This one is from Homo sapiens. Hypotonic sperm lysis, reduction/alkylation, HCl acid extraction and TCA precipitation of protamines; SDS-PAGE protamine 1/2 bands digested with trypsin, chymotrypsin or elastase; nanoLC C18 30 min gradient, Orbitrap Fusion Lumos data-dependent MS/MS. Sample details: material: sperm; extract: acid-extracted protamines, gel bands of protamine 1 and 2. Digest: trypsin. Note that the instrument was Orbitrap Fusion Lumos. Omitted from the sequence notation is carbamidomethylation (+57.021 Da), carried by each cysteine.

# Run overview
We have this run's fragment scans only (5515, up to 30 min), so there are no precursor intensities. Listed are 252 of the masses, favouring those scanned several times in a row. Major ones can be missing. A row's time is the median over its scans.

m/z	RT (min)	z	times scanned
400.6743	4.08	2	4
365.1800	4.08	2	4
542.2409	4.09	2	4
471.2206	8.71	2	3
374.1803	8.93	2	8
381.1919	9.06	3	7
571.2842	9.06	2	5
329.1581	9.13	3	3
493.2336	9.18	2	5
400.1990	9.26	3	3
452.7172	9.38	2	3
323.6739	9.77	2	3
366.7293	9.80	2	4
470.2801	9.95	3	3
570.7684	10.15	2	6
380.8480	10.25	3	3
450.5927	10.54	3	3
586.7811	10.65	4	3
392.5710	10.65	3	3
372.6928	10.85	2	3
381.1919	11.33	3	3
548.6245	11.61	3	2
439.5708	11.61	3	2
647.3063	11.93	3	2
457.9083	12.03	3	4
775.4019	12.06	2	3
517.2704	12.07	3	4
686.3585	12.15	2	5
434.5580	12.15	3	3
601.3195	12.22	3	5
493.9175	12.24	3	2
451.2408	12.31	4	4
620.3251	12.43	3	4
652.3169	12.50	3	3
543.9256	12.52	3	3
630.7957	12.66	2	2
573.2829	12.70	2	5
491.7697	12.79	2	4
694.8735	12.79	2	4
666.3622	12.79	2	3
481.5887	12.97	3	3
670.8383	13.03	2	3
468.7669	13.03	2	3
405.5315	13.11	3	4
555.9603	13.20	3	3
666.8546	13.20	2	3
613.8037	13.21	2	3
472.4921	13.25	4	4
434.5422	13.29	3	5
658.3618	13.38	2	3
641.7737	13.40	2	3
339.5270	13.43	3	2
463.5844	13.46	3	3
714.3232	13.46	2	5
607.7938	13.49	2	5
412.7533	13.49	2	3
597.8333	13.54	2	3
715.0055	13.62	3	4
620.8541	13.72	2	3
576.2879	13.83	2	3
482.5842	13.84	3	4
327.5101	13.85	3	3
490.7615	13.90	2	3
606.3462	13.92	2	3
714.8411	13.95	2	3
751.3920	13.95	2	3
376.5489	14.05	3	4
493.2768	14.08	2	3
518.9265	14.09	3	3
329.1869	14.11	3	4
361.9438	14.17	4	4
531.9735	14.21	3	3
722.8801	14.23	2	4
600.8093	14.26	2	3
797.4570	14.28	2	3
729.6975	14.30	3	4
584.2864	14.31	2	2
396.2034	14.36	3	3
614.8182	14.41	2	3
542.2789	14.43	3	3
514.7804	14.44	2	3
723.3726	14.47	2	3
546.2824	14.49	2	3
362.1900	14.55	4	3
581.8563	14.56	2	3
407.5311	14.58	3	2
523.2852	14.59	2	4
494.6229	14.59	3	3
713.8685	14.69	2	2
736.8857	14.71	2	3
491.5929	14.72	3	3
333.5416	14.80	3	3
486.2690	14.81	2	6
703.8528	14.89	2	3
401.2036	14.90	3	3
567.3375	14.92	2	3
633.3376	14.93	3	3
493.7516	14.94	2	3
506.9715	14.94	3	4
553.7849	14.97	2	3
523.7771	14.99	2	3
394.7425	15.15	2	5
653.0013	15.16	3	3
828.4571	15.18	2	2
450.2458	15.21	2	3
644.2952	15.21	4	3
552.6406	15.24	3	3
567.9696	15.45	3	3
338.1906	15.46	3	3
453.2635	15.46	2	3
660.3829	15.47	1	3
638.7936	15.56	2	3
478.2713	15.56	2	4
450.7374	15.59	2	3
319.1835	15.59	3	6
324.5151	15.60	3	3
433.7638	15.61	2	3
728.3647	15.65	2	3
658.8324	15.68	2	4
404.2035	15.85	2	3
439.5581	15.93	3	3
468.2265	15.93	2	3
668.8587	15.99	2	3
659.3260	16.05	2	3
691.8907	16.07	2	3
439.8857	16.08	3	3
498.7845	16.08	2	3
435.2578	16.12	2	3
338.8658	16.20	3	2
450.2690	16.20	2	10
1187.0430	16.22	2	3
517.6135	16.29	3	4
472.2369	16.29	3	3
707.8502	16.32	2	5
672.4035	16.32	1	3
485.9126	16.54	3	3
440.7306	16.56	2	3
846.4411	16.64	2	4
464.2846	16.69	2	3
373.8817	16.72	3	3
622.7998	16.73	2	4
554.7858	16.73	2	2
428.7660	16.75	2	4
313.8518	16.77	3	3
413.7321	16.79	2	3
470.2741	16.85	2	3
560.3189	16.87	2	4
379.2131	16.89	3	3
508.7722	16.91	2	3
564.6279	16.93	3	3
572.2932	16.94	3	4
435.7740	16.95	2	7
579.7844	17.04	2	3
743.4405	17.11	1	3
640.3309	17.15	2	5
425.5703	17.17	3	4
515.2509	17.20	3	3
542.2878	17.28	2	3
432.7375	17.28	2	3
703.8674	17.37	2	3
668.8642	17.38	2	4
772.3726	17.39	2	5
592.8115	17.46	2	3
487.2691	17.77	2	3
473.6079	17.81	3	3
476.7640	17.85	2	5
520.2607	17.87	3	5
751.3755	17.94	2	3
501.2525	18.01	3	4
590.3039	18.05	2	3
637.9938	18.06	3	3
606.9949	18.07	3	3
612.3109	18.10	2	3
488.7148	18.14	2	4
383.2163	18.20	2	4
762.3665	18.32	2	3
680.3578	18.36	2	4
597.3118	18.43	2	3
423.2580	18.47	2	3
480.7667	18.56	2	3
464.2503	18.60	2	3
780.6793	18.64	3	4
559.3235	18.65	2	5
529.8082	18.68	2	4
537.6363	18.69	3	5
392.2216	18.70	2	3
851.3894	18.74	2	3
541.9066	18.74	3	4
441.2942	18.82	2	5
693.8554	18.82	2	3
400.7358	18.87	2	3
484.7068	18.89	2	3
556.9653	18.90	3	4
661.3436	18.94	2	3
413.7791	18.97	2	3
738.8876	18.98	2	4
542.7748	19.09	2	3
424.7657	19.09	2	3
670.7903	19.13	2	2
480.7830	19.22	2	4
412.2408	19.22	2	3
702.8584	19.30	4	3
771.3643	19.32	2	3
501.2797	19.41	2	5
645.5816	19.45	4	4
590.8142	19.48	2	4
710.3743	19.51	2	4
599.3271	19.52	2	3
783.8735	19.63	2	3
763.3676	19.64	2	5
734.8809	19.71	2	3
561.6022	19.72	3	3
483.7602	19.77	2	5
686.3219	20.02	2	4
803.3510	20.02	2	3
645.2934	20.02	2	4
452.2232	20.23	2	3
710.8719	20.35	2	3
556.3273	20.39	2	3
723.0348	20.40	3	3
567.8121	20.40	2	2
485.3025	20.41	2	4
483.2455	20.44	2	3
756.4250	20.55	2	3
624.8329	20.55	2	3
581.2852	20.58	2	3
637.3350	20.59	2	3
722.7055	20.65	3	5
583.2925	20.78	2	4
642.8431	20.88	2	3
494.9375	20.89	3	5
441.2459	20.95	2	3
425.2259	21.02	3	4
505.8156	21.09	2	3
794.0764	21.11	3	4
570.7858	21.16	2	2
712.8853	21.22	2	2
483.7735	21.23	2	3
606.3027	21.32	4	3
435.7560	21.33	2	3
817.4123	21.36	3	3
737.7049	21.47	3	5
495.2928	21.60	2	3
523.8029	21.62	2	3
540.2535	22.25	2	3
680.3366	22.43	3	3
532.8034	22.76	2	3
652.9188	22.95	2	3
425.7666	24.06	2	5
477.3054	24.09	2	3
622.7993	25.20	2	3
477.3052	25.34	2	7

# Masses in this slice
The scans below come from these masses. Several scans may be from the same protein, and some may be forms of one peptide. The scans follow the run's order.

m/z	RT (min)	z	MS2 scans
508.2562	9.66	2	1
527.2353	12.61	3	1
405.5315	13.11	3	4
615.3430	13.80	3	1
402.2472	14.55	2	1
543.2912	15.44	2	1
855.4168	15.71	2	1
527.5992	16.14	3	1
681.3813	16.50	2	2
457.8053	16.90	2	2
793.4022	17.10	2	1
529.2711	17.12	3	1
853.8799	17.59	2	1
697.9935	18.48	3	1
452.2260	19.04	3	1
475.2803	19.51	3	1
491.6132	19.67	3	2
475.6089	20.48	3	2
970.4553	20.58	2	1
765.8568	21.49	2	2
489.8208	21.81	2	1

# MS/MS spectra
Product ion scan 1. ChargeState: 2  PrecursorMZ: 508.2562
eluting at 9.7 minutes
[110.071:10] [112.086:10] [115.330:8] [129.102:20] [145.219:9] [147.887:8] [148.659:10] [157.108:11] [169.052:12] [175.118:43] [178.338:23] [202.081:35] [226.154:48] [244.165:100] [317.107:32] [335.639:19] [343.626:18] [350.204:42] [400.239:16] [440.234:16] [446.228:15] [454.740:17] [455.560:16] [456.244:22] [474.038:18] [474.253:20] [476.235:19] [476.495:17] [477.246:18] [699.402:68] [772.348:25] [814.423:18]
Peaks accounted for: y2 +PK at 244.165; y4 +TE at 474.253; y6 +PK at 699.402; y6++ at 350.204; y7 +D at 814.423; b2 +SN at 202.081; b3 +D at 317.107; b7 at 772.348; y1-H2O at 129.102; y2-H2O at 226.154; y4-H2O at 456.244
Rank 1: SNDPKTEPK
Confidence: 98%
Source protein: Late cornified envelope-like proline-rich protein 1 (LELP1, Q5T871)

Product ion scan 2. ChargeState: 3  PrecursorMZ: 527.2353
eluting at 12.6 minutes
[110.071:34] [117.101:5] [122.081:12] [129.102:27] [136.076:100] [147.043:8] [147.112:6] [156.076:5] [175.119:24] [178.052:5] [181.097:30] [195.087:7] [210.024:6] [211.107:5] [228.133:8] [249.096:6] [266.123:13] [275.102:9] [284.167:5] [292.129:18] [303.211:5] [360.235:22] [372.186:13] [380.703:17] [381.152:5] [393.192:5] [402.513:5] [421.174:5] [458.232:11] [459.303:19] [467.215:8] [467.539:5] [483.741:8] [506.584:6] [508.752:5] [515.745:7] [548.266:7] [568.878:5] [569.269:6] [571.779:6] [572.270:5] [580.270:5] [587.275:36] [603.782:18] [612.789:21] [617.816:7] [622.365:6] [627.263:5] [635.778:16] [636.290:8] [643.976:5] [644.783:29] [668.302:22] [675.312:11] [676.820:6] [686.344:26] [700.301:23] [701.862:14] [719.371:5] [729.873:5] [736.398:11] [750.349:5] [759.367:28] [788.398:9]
Peaks accounted for: y1 +R at 175.119; y2 +K at 303.211; y3 +G at 360.235; y4 +V at 459.303; y5 +Y at 622.365; y6 +N at 736.398; y8++ +M(+15.99)M(+15.99) at 515.745; y9++ +E at 580.270; y10++ +E at 644.783; b2 +YQ at 292.129; b3 +E at 421.174; y6-NH3 at 719.371; y8-CH4SO++ at 483.741; y9-CH4SO++ at 548.266; y10-CH4SO++ at 612.789; y10-H2O++ at 635.778; y11-NH3++ at 700.301; b2-NH3 at 275.102; imm. Y at 136.076
Rank 1: YQEEM(+15.99)M(+15.99)NYVGKR
Confidence: 99%
Source protein: High mobility group protein B4 (HMGB4, Q8WW32)

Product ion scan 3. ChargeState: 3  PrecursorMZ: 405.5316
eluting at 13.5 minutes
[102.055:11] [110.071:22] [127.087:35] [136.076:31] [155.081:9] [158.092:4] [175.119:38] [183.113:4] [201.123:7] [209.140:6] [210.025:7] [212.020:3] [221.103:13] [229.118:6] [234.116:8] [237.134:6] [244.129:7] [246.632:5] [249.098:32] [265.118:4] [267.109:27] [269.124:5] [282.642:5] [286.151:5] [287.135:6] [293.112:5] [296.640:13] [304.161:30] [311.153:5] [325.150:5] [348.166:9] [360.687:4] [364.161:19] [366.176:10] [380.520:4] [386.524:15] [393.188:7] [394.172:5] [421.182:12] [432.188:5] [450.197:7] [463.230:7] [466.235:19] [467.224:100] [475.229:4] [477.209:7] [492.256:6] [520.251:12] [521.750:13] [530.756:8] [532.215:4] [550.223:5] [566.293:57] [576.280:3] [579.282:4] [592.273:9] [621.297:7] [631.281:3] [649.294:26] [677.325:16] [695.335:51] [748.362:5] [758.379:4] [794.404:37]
Peaks accounted for: y1 +R at 175.119; y9++ at 466.235; y10++ +E at 530.756; y11++ +P at 579.282; y11+++ at 386.524; b2 +GP at 155.081; y1-NH3 at 158.092; y10-H2O++ at 521.750; a2 at 127.087; imm. E at 102.055
Rank 1: GPEATGVMPEAR
Confidence: 50%
Source protein: EH domain-binding protein 1-like protein 1 (EHBP1L1, Q8N3D4), if the peptide is right

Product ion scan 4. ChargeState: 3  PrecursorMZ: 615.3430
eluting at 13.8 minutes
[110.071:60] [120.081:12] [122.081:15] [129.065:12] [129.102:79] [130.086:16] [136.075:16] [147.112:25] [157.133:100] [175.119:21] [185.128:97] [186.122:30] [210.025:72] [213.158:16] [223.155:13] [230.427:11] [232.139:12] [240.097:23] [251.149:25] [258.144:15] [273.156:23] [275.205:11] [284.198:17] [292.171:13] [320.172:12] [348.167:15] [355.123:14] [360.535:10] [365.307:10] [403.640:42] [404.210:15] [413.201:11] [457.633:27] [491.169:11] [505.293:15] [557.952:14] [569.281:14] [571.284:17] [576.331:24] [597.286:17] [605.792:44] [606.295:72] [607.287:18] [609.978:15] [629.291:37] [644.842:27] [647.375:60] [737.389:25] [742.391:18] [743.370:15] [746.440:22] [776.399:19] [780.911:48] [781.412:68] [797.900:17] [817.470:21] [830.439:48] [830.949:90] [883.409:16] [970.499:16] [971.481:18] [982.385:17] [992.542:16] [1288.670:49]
Peaks accounted for: y1 +K at 147.112; y2 +K at 275.205; y4 +TE at 505.293; y5 +A at 576.331; y6 +A at 647.375; y7 +V at 746.440; y8 +A at 817.470; y13 at 1288.670; y13++ at 644.842; y15++ +GK at 737.389; y16++ +S at 780.911; y17++ +V at 830.439; b2 +AL at 185.128; b3 +V at 284.198; y1-H2O at 129.102; y1-NH3 at 130.086; b17-H2O++ at 776.399; a2 at 157.133; internal SAV at 258.144; internal SGK at 273.156; y16++ isotope at 781.412
Rank 1: ALVSGKPAESSAVAATEKK
Confidence: 99%
Source protein: NADH dehydrogenase [ubiquinone] 1 alpha subcomplex subunit 7 (NDUFA7, O95182)

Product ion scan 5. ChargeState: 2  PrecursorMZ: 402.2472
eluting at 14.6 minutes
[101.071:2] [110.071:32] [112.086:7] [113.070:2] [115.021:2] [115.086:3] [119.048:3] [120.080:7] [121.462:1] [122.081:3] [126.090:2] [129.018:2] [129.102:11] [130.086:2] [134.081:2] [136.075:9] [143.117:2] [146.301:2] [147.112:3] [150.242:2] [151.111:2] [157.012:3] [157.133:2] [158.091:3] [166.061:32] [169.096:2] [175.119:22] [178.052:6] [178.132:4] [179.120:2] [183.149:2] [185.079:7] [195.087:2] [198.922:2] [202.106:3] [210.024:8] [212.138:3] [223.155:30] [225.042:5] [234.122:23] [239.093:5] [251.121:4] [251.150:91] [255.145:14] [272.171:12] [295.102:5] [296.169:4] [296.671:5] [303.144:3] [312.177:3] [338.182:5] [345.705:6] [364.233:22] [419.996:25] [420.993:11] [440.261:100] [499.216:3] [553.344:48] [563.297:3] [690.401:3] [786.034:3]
Peaks accounted for: y1 +R at 175.119; y2 +P at 272.171; y4 +PA at 440.261; y5 +L at 553.344; y6 +H at 690.401; y6++ at 345.705; b2 +IH at 251.150; b3 +L at 364.233; y1-NH3 at 158.091; y2-NH3 at 255.145; a2 at 223.155; internal PA at 169.096; imm. H at 110.071; imm. R-NH3 at 112.086
Rank 1: IHLPAPR
Confidence: 98%
Source protein: TP53-target gene 5 protein (TP53TG5, Q9Y2B4)

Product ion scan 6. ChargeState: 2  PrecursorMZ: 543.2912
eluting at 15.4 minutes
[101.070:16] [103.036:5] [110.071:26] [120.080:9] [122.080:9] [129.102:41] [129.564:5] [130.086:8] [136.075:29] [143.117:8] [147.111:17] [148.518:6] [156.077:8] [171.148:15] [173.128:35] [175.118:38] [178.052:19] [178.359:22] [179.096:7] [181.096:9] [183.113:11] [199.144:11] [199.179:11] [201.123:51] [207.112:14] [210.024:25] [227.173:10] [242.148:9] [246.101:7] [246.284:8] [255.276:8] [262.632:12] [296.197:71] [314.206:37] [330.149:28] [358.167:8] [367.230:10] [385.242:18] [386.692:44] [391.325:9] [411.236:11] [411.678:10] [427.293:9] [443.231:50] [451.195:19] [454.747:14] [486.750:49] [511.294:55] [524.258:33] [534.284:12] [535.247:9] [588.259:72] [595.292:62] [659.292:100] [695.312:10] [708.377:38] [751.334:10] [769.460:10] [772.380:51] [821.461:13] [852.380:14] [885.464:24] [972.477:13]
Peaks accounted for: y1 +R at 175.118; y3 +M(+15.99)E at 451.195; y4 +H at 588.259; y5 +A at 659.292; y5++ at 330.149; y6 +L at 772.380; y6++ at 386.692; y7 +L at 885.464; y7++ at 443.231; y8 +S at 972.477; y8++ at 486.750; b2 +LS at 201.123; b3 +L at 314.206; b4 +L at 427.293; y4-CH4SO at 524.258; y5-CH4SO at 595.292; y6-CH4SO at 708.377; y7-CH4SO at 821.461; y7-CH4SO++ at 411.236; y8-CH4SO++ at 454.747; b2-H2O at 183.113; b3-H2O at 296.197; a2 at 173.128; p-CH4SO++ at 511.294; p-H2O++ at 534.284; internal LL-CO at 199.179; internal LL at 227.173; internal SLLA at 385.242; imm. H at 110.071
Rank 1: LSLLAHM(+15.99)ER
Confidence: 99%
Source protein: Spermatogenesis-associated protein 45 (SPATA45, Q537H7)

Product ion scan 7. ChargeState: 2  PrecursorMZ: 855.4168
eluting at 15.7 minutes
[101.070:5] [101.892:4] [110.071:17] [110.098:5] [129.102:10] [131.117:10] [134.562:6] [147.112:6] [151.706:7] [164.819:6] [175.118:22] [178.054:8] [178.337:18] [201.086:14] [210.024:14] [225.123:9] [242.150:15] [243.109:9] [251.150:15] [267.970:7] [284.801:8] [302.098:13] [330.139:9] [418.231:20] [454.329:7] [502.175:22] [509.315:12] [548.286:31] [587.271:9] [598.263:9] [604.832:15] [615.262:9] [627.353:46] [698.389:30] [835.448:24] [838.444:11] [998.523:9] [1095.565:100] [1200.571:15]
Peaks accounted for: y1 +R at 175.118; y5 at 627.353; y6 +A at 698.389; y7 +H at 835.448; y7++ at 418.231; y8 +Y at 998.523; y9 +P at 1095.565; y9++ at 548.286; y10++ +I at 604.832; b2 +AE at 201.086; b5 +EGD at 502.175; b6 +I at 615.262; internal EGD at 302.098; imm. Q at 101.070; imm. H at 110.071
Rank 1: AEEGDIPYHAPQQVR
Confidence: 99%
Source protein: IQ domain-containing protein N (IQCN, Q9H0B3)

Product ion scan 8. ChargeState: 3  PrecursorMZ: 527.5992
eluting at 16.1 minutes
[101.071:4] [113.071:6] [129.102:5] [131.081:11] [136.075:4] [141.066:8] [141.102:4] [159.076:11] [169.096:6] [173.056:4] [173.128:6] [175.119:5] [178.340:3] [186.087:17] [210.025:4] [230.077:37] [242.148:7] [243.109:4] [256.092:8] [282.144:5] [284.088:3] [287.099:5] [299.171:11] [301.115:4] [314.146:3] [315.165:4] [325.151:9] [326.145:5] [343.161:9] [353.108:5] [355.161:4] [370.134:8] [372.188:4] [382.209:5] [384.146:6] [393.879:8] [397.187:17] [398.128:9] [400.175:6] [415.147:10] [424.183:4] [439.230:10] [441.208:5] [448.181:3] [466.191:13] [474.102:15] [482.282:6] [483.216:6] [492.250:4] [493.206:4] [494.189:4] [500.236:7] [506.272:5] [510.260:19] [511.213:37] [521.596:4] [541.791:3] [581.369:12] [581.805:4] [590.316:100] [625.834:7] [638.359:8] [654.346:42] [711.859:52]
Peaks accounted for: y1 +R at 175.119; y8++ at 506.272; y9++ +A at 541.791; y10++ +P at 590.316; y11++ +A at 625.834; y12++ +G at 654.346; y13++ +D at 711.859; b2 +GT at 159.076; y10-NH3++ at 581.805; b2-H2O at 141.066; b3-H2O at 256.092; a2 at 131.081; p-H2O+++ at 521.596; internal AP-CO at 141.102; internal AP at 169.096; internal DG at 173.056; imm. Y at 136.075
Rank 1: GTDGAPAYSIYGRPR
Confidence: 99%
Source protein: Ciliary microtubule associated protein 1B (CIMAP1B, A8MYP8)

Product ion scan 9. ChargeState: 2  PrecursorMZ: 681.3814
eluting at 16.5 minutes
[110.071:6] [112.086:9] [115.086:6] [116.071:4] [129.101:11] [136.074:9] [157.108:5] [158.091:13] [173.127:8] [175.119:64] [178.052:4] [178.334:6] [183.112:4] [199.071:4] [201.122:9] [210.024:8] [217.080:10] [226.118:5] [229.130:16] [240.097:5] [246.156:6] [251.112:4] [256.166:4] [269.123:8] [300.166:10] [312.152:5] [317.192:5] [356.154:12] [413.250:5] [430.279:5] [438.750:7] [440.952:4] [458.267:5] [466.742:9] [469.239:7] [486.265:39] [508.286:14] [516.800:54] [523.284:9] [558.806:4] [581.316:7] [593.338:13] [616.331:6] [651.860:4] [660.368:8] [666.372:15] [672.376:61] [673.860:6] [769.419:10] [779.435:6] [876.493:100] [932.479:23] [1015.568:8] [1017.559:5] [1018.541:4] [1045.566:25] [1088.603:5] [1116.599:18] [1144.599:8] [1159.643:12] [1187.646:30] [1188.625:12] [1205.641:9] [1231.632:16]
Peaks accounted for: y1 +R at 175.119; y2 +A at 246.156; y3 +A at 317.192; y4 +L at 430.279; y5 +Y at 593.338; y7 +SV at 779.435; y8 +P at 876.493; y8++ at 438.750; y9++ +R at 516.800; y10++ +E at 581.316; b2 +IS at 201.122; b4 +ER at 486.265; b7 +PSV at 769.419; b8 +Y at 932.479; b8++ at 466.742; b9 +L at 1045.566; b9++ at 523.284; b10 +A at 1116.599; b10++ at 558.806; b11 +A at 1187.646; y1-H2O at 157.108; y1-NH3 at 158.091; y2-NH3 at 229.130; y3-NH3 at 300.166; y4-NH3 at 413.250; y9-NH3 at 1015.568; y9-NH3++ at 508.286; y10-NH3 at 1144.599; y11-NH3 at 1231.632; y11-NH3++ at 616.331; b2-H2O at 183.112; b3-H2O at 312.152; b4-NH3 at 469.239; a2 at 173.127; a4 at 458.267; a10 at 1088.603; a11 at 1159.643; p-H2O++ at 672.376; internal SE-H2O at 199.071; internal SE at 217.080; internal LAA at 256.166; imm. R-NH3 at 112.086; imm. Y at 136.074
Rank 1: ISERPSVYLAAR
Confidence: 99%
Source protein: Cylicin-2 (CYLC2, Q14093)

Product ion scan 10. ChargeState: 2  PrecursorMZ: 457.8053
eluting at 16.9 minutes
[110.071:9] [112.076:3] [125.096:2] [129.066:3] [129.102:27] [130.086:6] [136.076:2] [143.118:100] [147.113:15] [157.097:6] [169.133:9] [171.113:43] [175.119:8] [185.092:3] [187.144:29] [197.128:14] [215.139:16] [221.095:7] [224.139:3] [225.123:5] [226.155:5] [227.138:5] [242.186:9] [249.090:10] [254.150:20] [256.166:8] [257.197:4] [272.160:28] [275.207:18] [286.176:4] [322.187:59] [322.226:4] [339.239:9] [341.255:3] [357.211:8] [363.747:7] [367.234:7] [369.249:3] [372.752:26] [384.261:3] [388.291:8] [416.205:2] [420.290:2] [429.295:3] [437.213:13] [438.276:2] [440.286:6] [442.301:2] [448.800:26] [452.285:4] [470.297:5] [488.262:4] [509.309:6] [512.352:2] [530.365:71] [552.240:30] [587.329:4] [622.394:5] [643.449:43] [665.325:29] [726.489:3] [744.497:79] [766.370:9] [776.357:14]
Peaks accounted for: y1 +K at 147.113; y2 +K at 275.207; y3 +L at 388.291; y5 +AA at 530.365; y6 +L at 643.449; y6++ at 322.226; y7 +T at 744.497; y7++ at 372.752; y8++ +L at 429.295; b2 +GL at 171.113; b3 +T at 272.160; y1-H2O at 129.102; y1-NH3 at 130.086; y2-H2O at 257.197; y4-NH3 at 442.301; y7-H2O at 726.489; y7-H2O++ at 363.747; y8-H2O++ at 420.290; b3-H2O at 254.150; b4-H2O at 367.234; b5-H2O at 438.276; b6-H2O at 509.309; b7-H2O at 622.394; a2 at 143.118; p-H2O++ at 448.800; internal LT-CO at 187.144; internal LT-H2O at 197.128; internal LT at 215.139; internal LK at 242.186; internal LAA at 256.166; internal TLA at 286.176; internal TLAA at 357.211; internal LAAL at 369.249; internal AALK at 384.261
Rank 1: GLTLAALKK
Confidence: 99%
Source protein: Testis-specific H1 histone (H1-7, Q75WM6)

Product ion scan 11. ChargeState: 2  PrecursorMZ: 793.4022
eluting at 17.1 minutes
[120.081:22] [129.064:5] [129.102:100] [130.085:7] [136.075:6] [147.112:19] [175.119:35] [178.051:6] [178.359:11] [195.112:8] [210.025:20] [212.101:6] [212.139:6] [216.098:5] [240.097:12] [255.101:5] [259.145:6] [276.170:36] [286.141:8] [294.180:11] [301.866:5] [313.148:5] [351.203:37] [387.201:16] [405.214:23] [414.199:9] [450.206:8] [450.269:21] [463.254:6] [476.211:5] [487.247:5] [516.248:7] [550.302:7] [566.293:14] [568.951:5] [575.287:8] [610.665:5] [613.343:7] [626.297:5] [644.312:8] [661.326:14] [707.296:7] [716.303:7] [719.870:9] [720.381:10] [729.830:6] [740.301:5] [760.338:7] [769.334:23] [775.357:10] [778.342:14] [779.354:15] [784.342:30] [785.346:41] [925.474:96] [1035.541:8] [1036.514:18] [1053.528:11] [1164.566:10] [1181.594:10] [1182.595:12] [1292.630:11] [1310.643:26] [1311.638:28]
Peaks accounted for: y1 +K at 147.112; y2 +F at 294.180; y3 +G at 351.203; y4 +V at 450.269; y5 +Y at 613.343; y8 +PNT at 925.474; y9 +Q at 1053.528; y10 +Q at 1181.594; y11 +E at 1310.643; y12++ +K at 719.870; b2 +FK at 276.170; b3 +E at 405.214; b5 +QQ at 661.326; b8++ +PNT at 487.247; b11 +YVG at 1292.630; y1-H2O at 129.102; y1-NH3 at 130.085; y9-H2O at 1035.541; y9-NH3 at 1036.514; y10-NH3 at 1164.566; b2-NH3 at 259.145; b3-H2O at 387.201; b4-NH3 at 516.248; b5-NH3 at 644.312; internal PN at 212.101; internal NT at 216.098; internal PNT at 313.148; internal PNTY at 476.211; imm. F at 120.081; imm. Y at 136.075; y10 isotope at 1182.595; y11 isotope at 1311.638
Rank 1: FKEQQPNTYVGFK
Confidence: 99%
Source protein: High mobility group protein B4 (HMGB4, Q8WW32)

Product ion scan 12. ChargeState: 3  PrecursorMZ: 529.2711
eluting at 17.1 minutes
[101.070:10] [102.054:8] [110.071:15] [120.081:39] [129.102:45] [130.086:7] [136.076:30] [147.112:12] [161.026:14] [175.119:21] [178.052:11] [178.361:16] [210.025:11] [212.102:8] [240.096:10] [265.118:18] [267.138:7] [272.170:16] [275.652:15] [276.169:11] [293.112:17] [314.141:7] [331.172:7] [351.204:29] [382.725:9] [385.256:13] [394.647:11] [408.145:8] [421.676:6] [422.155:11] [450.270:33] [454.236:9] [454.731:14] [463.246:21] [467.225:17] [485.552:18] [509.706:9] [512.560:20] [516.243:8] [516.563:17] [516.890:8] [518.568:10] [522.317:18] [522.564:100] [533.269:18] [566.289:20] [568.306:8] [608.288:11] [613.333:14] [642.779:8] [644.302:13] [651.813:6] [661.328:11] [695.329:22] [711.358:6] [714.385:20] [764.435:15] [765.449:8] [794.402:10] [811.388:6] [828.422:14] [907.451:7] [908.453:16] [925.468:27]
Same neutral mass as scan 11, in a different charge state and at about the same time. Recurring here: scan 11's b2, b5, y1, y3, y4, y5 and y8.
Peaks accounted for: y1 +K at 147.112; y3 +GF at 351.204; y4 +V at 450.270; y5 +Y at 613.333; y6 +T at 714.385; y7 +N at 828.422; y8 +P at 925.468; y8++ at 463.246; b2 +FK at 276.169; b4 +EQ at 533.269; b4++ at 267.138; b5 +Q at 661.328; b5++ at 331.172; y1-H2O at 129.102; y1-NH3 at 130.086; y7-NH3 at 811.388; y8-H2O at 907.451; y8-NH3 at 908.453; y8-H2O++ at 454.236; y8-NH3++ at 454.731; b4-NH3 at 516.243; b5-NH3 at 644.302; internal YVGF at 467.225; imm. Q at 101.070; imm. E at 102.054; imm. F at 120.081; imm. Y at 136.076
Rank 1: FKEQQPNTYVGFK
Confidence: 99%
Source protein: High mobility group protein B4 (HMGB4, Q8WW32)

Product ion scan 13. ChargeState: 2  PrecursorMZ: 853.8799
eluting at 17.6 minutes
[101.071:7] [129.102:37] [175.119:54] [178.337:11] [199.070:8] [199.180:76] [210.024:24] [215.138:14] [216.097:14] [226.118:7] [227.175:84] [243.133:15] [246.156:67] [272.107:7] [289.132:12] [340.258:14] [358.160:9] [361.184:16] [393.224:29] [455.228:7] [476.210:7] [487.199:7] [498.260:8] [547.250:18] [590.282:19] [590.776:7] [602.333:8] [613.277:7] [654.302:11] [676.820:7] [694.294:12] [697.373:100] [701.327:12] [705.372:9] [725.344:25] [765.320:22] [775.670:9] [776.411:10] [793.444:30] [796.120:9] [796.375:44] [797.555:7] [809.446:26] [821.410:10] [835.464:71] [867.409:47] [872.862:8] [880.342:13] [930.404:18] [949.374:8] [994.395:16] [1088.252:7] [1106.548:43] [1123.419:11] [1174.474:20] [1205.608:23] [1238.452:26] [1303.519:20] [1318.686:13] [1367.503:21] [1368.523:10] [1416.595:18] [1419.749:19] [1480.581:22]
Peaks accounted for: y1 +R at 175.119; y3 +AD at 361.184; y4 +D at 476.210; y5 +A at 547.250; y6 +M(+15.99) at 694.294; y7 +A at 765.320; y8 +D at 880.342; y9 +N at 994.395; y10 +E at 1123.419; y11 +D at 1238.452; y12 +E at 1367.503; y13 +L at 1480.581; b2 +II at 227.175; b3 +L at 340.258; y13-CH4SO at 1416.595; a2 at 199.180; internal LED at 358.160
Rank 1: IILEDENDAM(+15.99)ADADR
Confidence: 99%
Source protein: Protein MENT (MENT, Q9BUN1)

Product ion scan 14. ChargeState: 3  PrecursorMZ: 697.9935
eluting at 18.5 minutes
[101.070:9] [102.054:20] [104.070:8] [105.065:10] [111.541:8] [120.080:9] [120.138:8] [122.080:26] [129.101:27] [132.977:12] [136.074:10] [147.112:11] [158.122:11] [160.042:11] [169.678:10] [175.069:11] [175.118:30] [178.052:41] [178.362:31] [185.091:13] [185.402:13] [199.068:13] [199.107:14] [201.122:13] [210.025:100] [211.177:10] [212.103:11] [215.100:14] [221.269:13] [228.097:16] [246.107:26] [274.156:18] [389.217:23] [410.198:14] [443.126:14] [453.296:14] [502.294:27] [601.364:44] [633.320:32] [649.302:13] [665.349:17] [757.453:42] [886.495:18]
Peaks accounted for: y1 +K at 147.112; y4 +NAG at 389.217; y5 +I at 502.294; y6 +V at 601.364; y8 +GV at 757.453; y9 +E at 886.495; b2 +SS at 175.069; b3 +A at 246.107; y1-H2O at 129.101; b3-H2O at 228.097; imm. E at 102.054
Rank 1: SSAINEEDGSSEEGVVINAGK
Confidence: 90%
Source protein: Protein MENT (MENT, Q9BUN1)

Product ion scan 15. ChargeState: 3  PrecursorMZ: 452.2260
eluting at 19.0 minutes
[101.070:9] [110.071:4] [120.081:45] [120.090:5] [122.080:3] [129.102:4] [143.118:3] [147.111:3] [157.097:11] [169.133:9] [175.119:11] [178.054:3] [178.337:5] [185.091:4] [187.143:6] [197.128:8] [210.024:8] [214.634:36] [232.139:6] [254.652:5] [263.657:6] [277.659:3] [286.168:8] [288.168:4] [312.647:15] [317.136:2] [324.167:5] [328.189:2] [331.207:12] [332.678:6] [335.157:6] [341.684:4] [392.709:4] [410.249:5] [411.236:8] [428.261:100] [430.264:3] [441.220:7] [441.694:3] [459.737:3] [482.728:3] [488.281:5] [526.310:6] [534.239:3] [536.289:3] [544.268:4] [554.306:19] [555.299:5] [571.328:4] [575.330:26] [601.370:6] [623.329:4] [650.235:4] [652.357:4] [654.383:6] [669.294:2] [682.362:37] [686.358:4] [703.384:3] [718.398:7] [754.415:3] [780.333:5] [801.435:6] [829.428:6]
Peaks accounted for: no assignments
Rank 1: no reliable match

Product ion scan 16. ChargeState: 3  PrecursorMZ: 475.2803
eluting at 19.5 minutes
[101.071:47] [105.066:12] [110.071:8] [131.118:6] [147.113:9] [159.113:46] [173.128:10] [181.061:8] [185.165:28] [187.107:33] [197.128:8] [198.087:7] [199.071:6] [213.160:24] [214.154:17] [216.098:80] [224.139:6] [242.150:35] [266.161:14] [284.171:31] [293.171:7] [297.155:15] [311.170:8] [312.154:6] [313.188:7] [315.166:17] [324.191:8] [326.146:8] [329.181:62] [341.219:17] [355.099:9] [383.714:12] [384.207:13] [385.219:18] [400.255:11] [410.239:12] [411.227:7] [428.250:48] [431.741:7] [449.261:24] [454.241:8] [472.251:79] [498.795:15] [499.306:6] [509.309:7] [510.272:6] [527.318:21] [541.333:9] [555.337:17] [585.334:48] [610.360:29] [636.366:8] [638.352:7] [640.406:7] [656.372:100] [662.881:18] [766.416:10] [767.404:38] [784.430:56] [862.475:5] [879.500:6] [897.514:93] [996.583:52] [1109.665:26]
Peaks accounted for: y1 +K at 147.113; y2 +H at 284.171; y3 +T at 385.219; y4 +S at 472.251; y5 +I at 585.334; y5++ at 293.171; y6 +A at 656.372; y7 +Q at 784.430; y8 +L at 897.514; y8++ at 449.261; y9 +V at 996.583; y9++ at 498.795; y10 +L at 1109.665; y10++ at 555.337; y12++ +SQ at 662.881; b2 +VS at 187.107; b3 +Q at 315.166; b4 +L at 428.250; b5 +V at 527.318; b6 +L at 640.406; y2-H2O at 266.161; y4-H2O at 454.241; y7-H2O at 766.416; y7-NH3 at 767.404; y7-H2O++ at 383.714; y7-NH3++ at 384.207; y8-H2O at 879.500; y11-H2O++ at 610.360; b3-H2O at 297.155; b4-H2O at 410.239; b4-NH3 at 411.227; b5-H2O at 509.309; a2 at 159.113; a4 at 400.255; internal LV-CO at 185.165; internal SQ-H2O at 198.087; internal LV at 213.160; internal QL-CO at 214.154; internal SQ at 216.098; internal QL at 242.150; internal SQL-H2O at 311.170; internal LQA at 313.188; internal STH at 326.146; internal SQL at 329.181; internal QLV at 341.219; imm. Q at 101.071; imm. H at 110.071
Rank 1: VSQLVLQAISTHK
Confidence: 99%
Source protein: Testis-specific H1 histone (H1-7, Q75WM6)

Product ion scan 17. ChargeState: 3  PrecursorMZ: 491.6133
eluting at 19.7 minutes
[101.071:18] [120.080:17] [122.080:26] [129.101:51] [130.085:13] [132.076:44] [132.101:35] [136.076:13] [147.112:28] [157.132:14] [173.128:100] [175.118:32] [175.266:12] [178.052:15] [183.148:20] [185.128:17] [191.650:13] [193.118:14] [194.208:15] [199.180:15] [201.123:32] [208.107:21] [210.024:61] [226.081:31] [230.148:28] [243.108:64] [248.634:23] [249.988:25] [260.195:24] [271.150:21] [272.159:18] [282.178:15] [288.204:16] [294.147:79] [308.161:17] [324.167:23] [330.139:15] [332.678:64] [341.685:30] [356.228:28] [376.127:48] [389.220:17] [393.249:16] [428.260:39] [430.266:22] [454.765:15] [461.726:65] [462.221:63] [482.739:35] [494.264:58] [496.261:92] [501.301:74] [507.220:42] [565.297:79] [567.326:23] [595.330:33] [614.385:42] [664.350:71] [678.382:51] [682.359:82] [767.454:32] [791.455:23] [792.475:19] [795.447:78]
Peaks accounted for: y1 +K at 147.112; y2 +M(+15.99) at 294.147; y4 +SI at 494.264; y5 +A at 565.297; y6 +L at 678.382; y7 +L at 791.455; b2 +NR at 271.150; b4 +PQ at 496.261; b4++ at 248.634; b5 +V at 595.330; b6 +S at 682.359; b6++ at 341.685; b7 +L at 795.447; b8++ +L at 454.765; y1-H2O at 129.101; y1-NH3 at 130.085; y2-CH4SO at 230.148; y4-CH4SO at 430.266; y5-CH4SO at 501.301; y6-CH4SO at 614.385; b6-H2O at 664.350; b6-H2O++ at 332.678; b7-H2O++ at 389.220; a7 at 767.454; internal LAS at 272.159; imm. Q at 101.071
Rank 1: NRPQVSLLASIM(+15.99)K
Confidence: 99%
Source protein: IQ domain-containing protein N (IQCN, Q9H0B3)

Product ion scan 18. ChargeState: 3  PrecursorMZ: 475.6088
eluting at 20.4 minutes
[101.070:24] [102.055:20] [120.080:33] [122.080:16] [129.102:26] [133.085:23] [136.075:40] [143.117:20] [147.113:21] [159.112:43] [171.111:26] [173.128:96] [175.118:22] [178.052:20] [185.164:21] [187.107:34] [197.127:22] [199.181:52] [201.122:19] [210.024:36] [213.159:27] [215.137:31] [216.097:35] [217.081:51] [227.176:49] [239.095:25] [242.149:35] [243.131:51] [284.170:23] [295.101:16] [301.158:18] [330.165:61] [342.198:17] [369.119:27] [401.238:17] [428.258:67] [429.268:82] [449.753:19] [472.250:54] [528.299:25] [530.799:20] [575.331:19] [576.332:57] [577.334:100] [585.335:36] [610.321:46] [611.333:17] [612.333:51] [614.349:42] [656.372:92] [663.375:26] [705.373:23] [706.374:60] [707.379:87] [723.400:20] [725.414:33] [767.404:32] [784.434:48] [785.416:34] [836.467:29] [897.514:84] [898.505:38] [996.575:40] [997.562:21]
Compared with scan 16, this peptide measures about 0.99 Da heavier. The peaks in common include that scan's b2, y1, y2, y4, y5 and y6. Shifted by that mass, divided by the ion's charge: scan 16's y7 to 785.416, y8 to 898.505, y8++ to 449.753, y9 to 997.562, y12++ to 663.375.
Peaks accounted for: y1 +K at 147.113; y2 +H at 284.170; y4 +ST at 472.250; y5 +I at 585.335; y6 +A at 656.372; y7 +Q(+0.98) at 785.416; y8 +L at 898.505; y8++ at 449.753; y9 +V at 997.562; y12++ +SQL at 663.375; b2 +VS at 187.107; y1-H2O at 129.102; y7-H2O at 767.404; a2 at 159.112; imm. Q at 101.070
Rank 1: VSQLVLQ(+0.98)AISTHK
Confidence: 70%
Alternatives: VSQ(+0.98)LVLQAISTHK (20%)
The peaks do not settle the modification site.
Source protein: Testis-specific H1 histone (H1-7, Q75WM6)

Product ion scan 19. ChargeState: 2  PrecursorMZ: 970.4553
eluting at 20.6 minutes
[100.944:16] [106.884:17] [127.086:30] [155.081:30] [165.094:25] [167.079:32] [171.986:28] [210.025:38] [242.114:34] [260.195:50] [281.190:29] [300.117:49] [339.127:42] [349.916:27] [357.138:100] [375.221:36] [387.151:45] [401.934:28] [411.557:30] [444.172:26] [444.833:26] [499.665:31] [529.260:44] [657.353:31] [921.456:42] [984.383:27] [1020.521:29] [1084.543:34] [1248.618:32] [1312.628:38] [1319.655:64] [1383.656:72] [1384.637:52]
Peaks accounted for: y2 +LK at 260.195; y3 +D at 375.221; y8 at 921.456; y9 +Y at 1084.543; y11 +NN at 1312.628; y12 +A at 1383.656; b2 +GP at 155.081; b3 +S at 242.114; b4 +D at 357.138; b5 +S at 444.172; y6-CH4SO at 657.353; y11-CH4SO at 1248.618; y12-CH4SO at 1319.655; b4-H2O at 339.127; a2 at 127.086; internal PSD at 300.117; internal PSDS at 387.151
Rank 1: GPSDSIANNYSLM(+15.99)AQDLK
Confidence: 99%
Source protein: Dynein axonemal heavy chain 3 (DNAH3, Q8TD57)

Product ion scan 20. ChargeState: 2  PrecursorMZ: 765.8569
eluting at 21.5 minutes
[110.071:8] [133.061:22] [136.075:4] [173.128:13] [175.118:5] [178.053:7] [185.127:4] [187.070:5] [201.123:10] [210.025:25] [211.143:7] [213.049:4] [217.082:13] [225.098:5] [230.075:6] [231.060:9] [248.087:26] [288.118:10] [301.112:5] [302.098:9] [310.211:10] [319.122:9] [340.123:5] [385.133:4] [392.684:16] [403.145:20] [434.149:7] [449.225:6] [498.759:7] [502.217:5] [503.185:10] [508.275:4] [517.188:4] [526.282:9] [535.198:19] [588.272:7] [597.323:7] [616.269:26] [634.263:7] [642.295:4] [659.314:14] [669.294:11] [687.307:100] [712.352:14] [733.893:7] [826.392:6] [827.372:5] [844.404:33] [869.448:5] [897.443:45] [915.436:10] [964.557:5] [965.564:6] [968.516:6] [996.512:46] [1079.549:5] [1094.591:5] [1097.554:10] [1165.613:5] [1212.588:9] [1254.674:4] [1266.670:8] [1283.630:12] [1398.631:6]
Peaks accounted for: y1 +N at 133.061; y2 +D at 248.087; y3 +A at 319.122; y4 +D at 434.149; y5 +T at 535.198; y6 +V at 634.263; y8 +PL at 844.404; y9 +A at 915.436; b2 +HS at 225.098; b3 +D at 340.123; b4 +Y at 503.185; b5 +L at 616.269; b6 +A at 687.307; b7++ +P at 392.684; b8 +L at 897.443; b8++ at 449.225; b9 +V at 996.512; b9++ at 498.759; b10 +T at 1097.554; b11 +D at 1212.588; b12 +A at 1283.630; b13 +D at 1398.631; y2-H2O at 230.075; y2-NH3 at 231.060; y3-H2O at 301.112; y3-NH3 at 302.098; y5-H2O at 517.188; y8-H2O at 826.392; y8-NH3 at 827.372; b6-H2O at 669.294; b10-H2O at 1079.549; a5 at 588.272; a6 at 659.314; a8 at 869.448; a9 at 968.516; internal VT-CO at 173.128; internal LA at 185.127; internal DA at 187.070; internal VT at 201.123; internal PL at 211.143; internal TD at 217.082; internal TDA at 288.118; internal PLV at 310.211; internal TDAD at 403.145; internal PLVTD at 526.282; internal PLVTDA at 597.323; imm. H at 110.071; imm. Y at 136.075
Rank 1: HSDYLAPLVTDADN
Confidence: 99%
Source protein: Ciliary microtubule associated protein 1B (CIMAP1B, A8MYP8)

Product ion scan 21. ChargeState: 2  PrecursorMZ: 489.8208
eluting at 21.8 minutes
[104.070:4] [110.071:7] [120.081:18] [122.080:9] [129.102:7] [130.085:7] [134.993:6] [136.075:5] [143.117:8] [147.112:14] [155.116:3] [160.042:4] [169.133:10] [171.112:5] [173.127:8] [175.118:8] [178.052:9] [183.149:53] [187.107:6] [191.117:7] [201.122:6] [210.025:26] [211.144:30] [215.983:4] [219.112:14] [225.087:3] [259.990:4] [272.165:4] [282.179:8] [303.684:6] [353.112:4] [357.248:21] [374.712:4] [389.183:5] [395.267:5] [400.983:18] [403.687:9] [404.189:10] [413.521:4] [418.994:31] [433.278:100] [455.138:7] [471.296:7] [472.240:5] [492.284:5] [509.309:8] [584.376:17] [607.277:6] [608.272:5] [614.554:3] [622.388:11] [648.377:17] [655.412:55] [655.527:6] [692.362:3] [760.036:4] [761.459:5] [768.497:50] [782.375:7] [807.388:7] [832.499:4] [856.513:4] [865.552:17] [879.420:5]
Peaks accounted for: y1 +K at 147.112; y3 +PL at 357.248; y4 +N at 471.296; y5 +L at 584.376; y6 +A at 655.412; y7 +L at 768.497; y8 +P at 865.552; y8++ at 433.278; b2 +LP at 211.144; b4 +LA at 395.267; b6 +LN at 622.388; y1-H2O at 129.102; y1-NH3 at 130.085; a2 at 183.149; internal PLA at 282.179; internal PLALN at 509.309
Rank 1: LPLALNPLK
Confidence: 99%
Source protein: Coiled-coil domain-containing protein 15 (CCDC15, Q0P6D6)

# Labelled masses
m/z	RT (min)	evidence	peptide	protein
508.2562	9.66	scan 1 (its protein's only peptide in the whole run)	SNDPKTEPK	LELP1 (rests on one peptide)
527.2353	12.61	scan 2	YQEEM(+15.99)M(+15.99)NYVGKR	HMGB4
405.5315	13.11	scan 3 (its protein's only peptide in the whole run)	GPEATGVMPEAR (uncertain)	EHBP1L1, if the peptide is right (rests on one peptide)
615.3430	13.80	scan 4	ALVSGKPAESSAVAATEKK	NDUFA7
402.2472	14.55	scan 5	IHLPAPR	TP53TG5
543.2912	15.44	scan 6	LSLLAHM(+15.99)ER	SPATA45
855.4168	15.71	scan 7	AEEGDIPYHAPQQVR	IQCN
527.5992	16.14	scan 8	GTDGAPAYSIYGRPR	CIMAP1B
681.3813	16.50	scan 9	ISERPSVYLAAR	CYLC2
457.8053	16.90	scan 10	GLTLAALKK	H1-7
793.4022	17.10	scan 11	FKEQQPNTYVGFK	HMGB4
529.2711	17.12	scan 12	FKEQQPNTYVGFK	HMGB4
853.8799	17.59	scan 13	IILEDENDAM(+15.99)ADADR	MENT
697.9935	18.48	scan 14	SSAINEEDGSSEEGVVINAGK	MENT
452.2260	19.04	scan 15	unknown	-
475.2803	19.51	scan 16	VSQLVLQAISTHK	H1-7
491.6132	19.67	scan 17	NRPQVSLLASIM(+15.99)K	IQCN
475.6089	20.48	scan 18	VSQLVLQ(+0.98)AISTHK (site uncertain)	H1-7
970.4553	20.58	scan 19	GPSDSIANNYSLM(+15.99)AQDLK	DNAH3
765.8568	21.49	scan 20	HSDYLAPLVTDADN	CIMAP1B
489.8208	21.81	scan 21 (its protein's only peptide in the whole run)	LPLALNPLK	CCDC15 (rests on one peptide)

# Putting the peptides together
- Scans 2, 11 and 12: 2 peptides of High mobility group protein B4 (HMGB4, Q8WW32). These scans cover residues 27-39 and 71-82 of its 186 residues.
- Scans 7 and 17: 2 peptides of IQ domain-containing protein N (IQCN, Q9H0B3). These scans cover residues 158-172 and 427-439 of its 1180 residues.
- Scans 8 and 20: 2 peptides of Ciliary microtubule associated protein 1B (CIMAP1B, A8MYP8). These scans cover residues 80-94 and 240-253 of its 253 residues.
- Scans 10, 16 and 18: 2 peptides of Testis-specific H1 histone (H1-7, Q75WM6). These scans cover residues 60-81 of its 255 residues.
- Scans 13 and 14: 2 peptides of Protein MENT (MENT, Q9BUN1). These scans cover residues 62-76 and 97-117 of its 341 residues.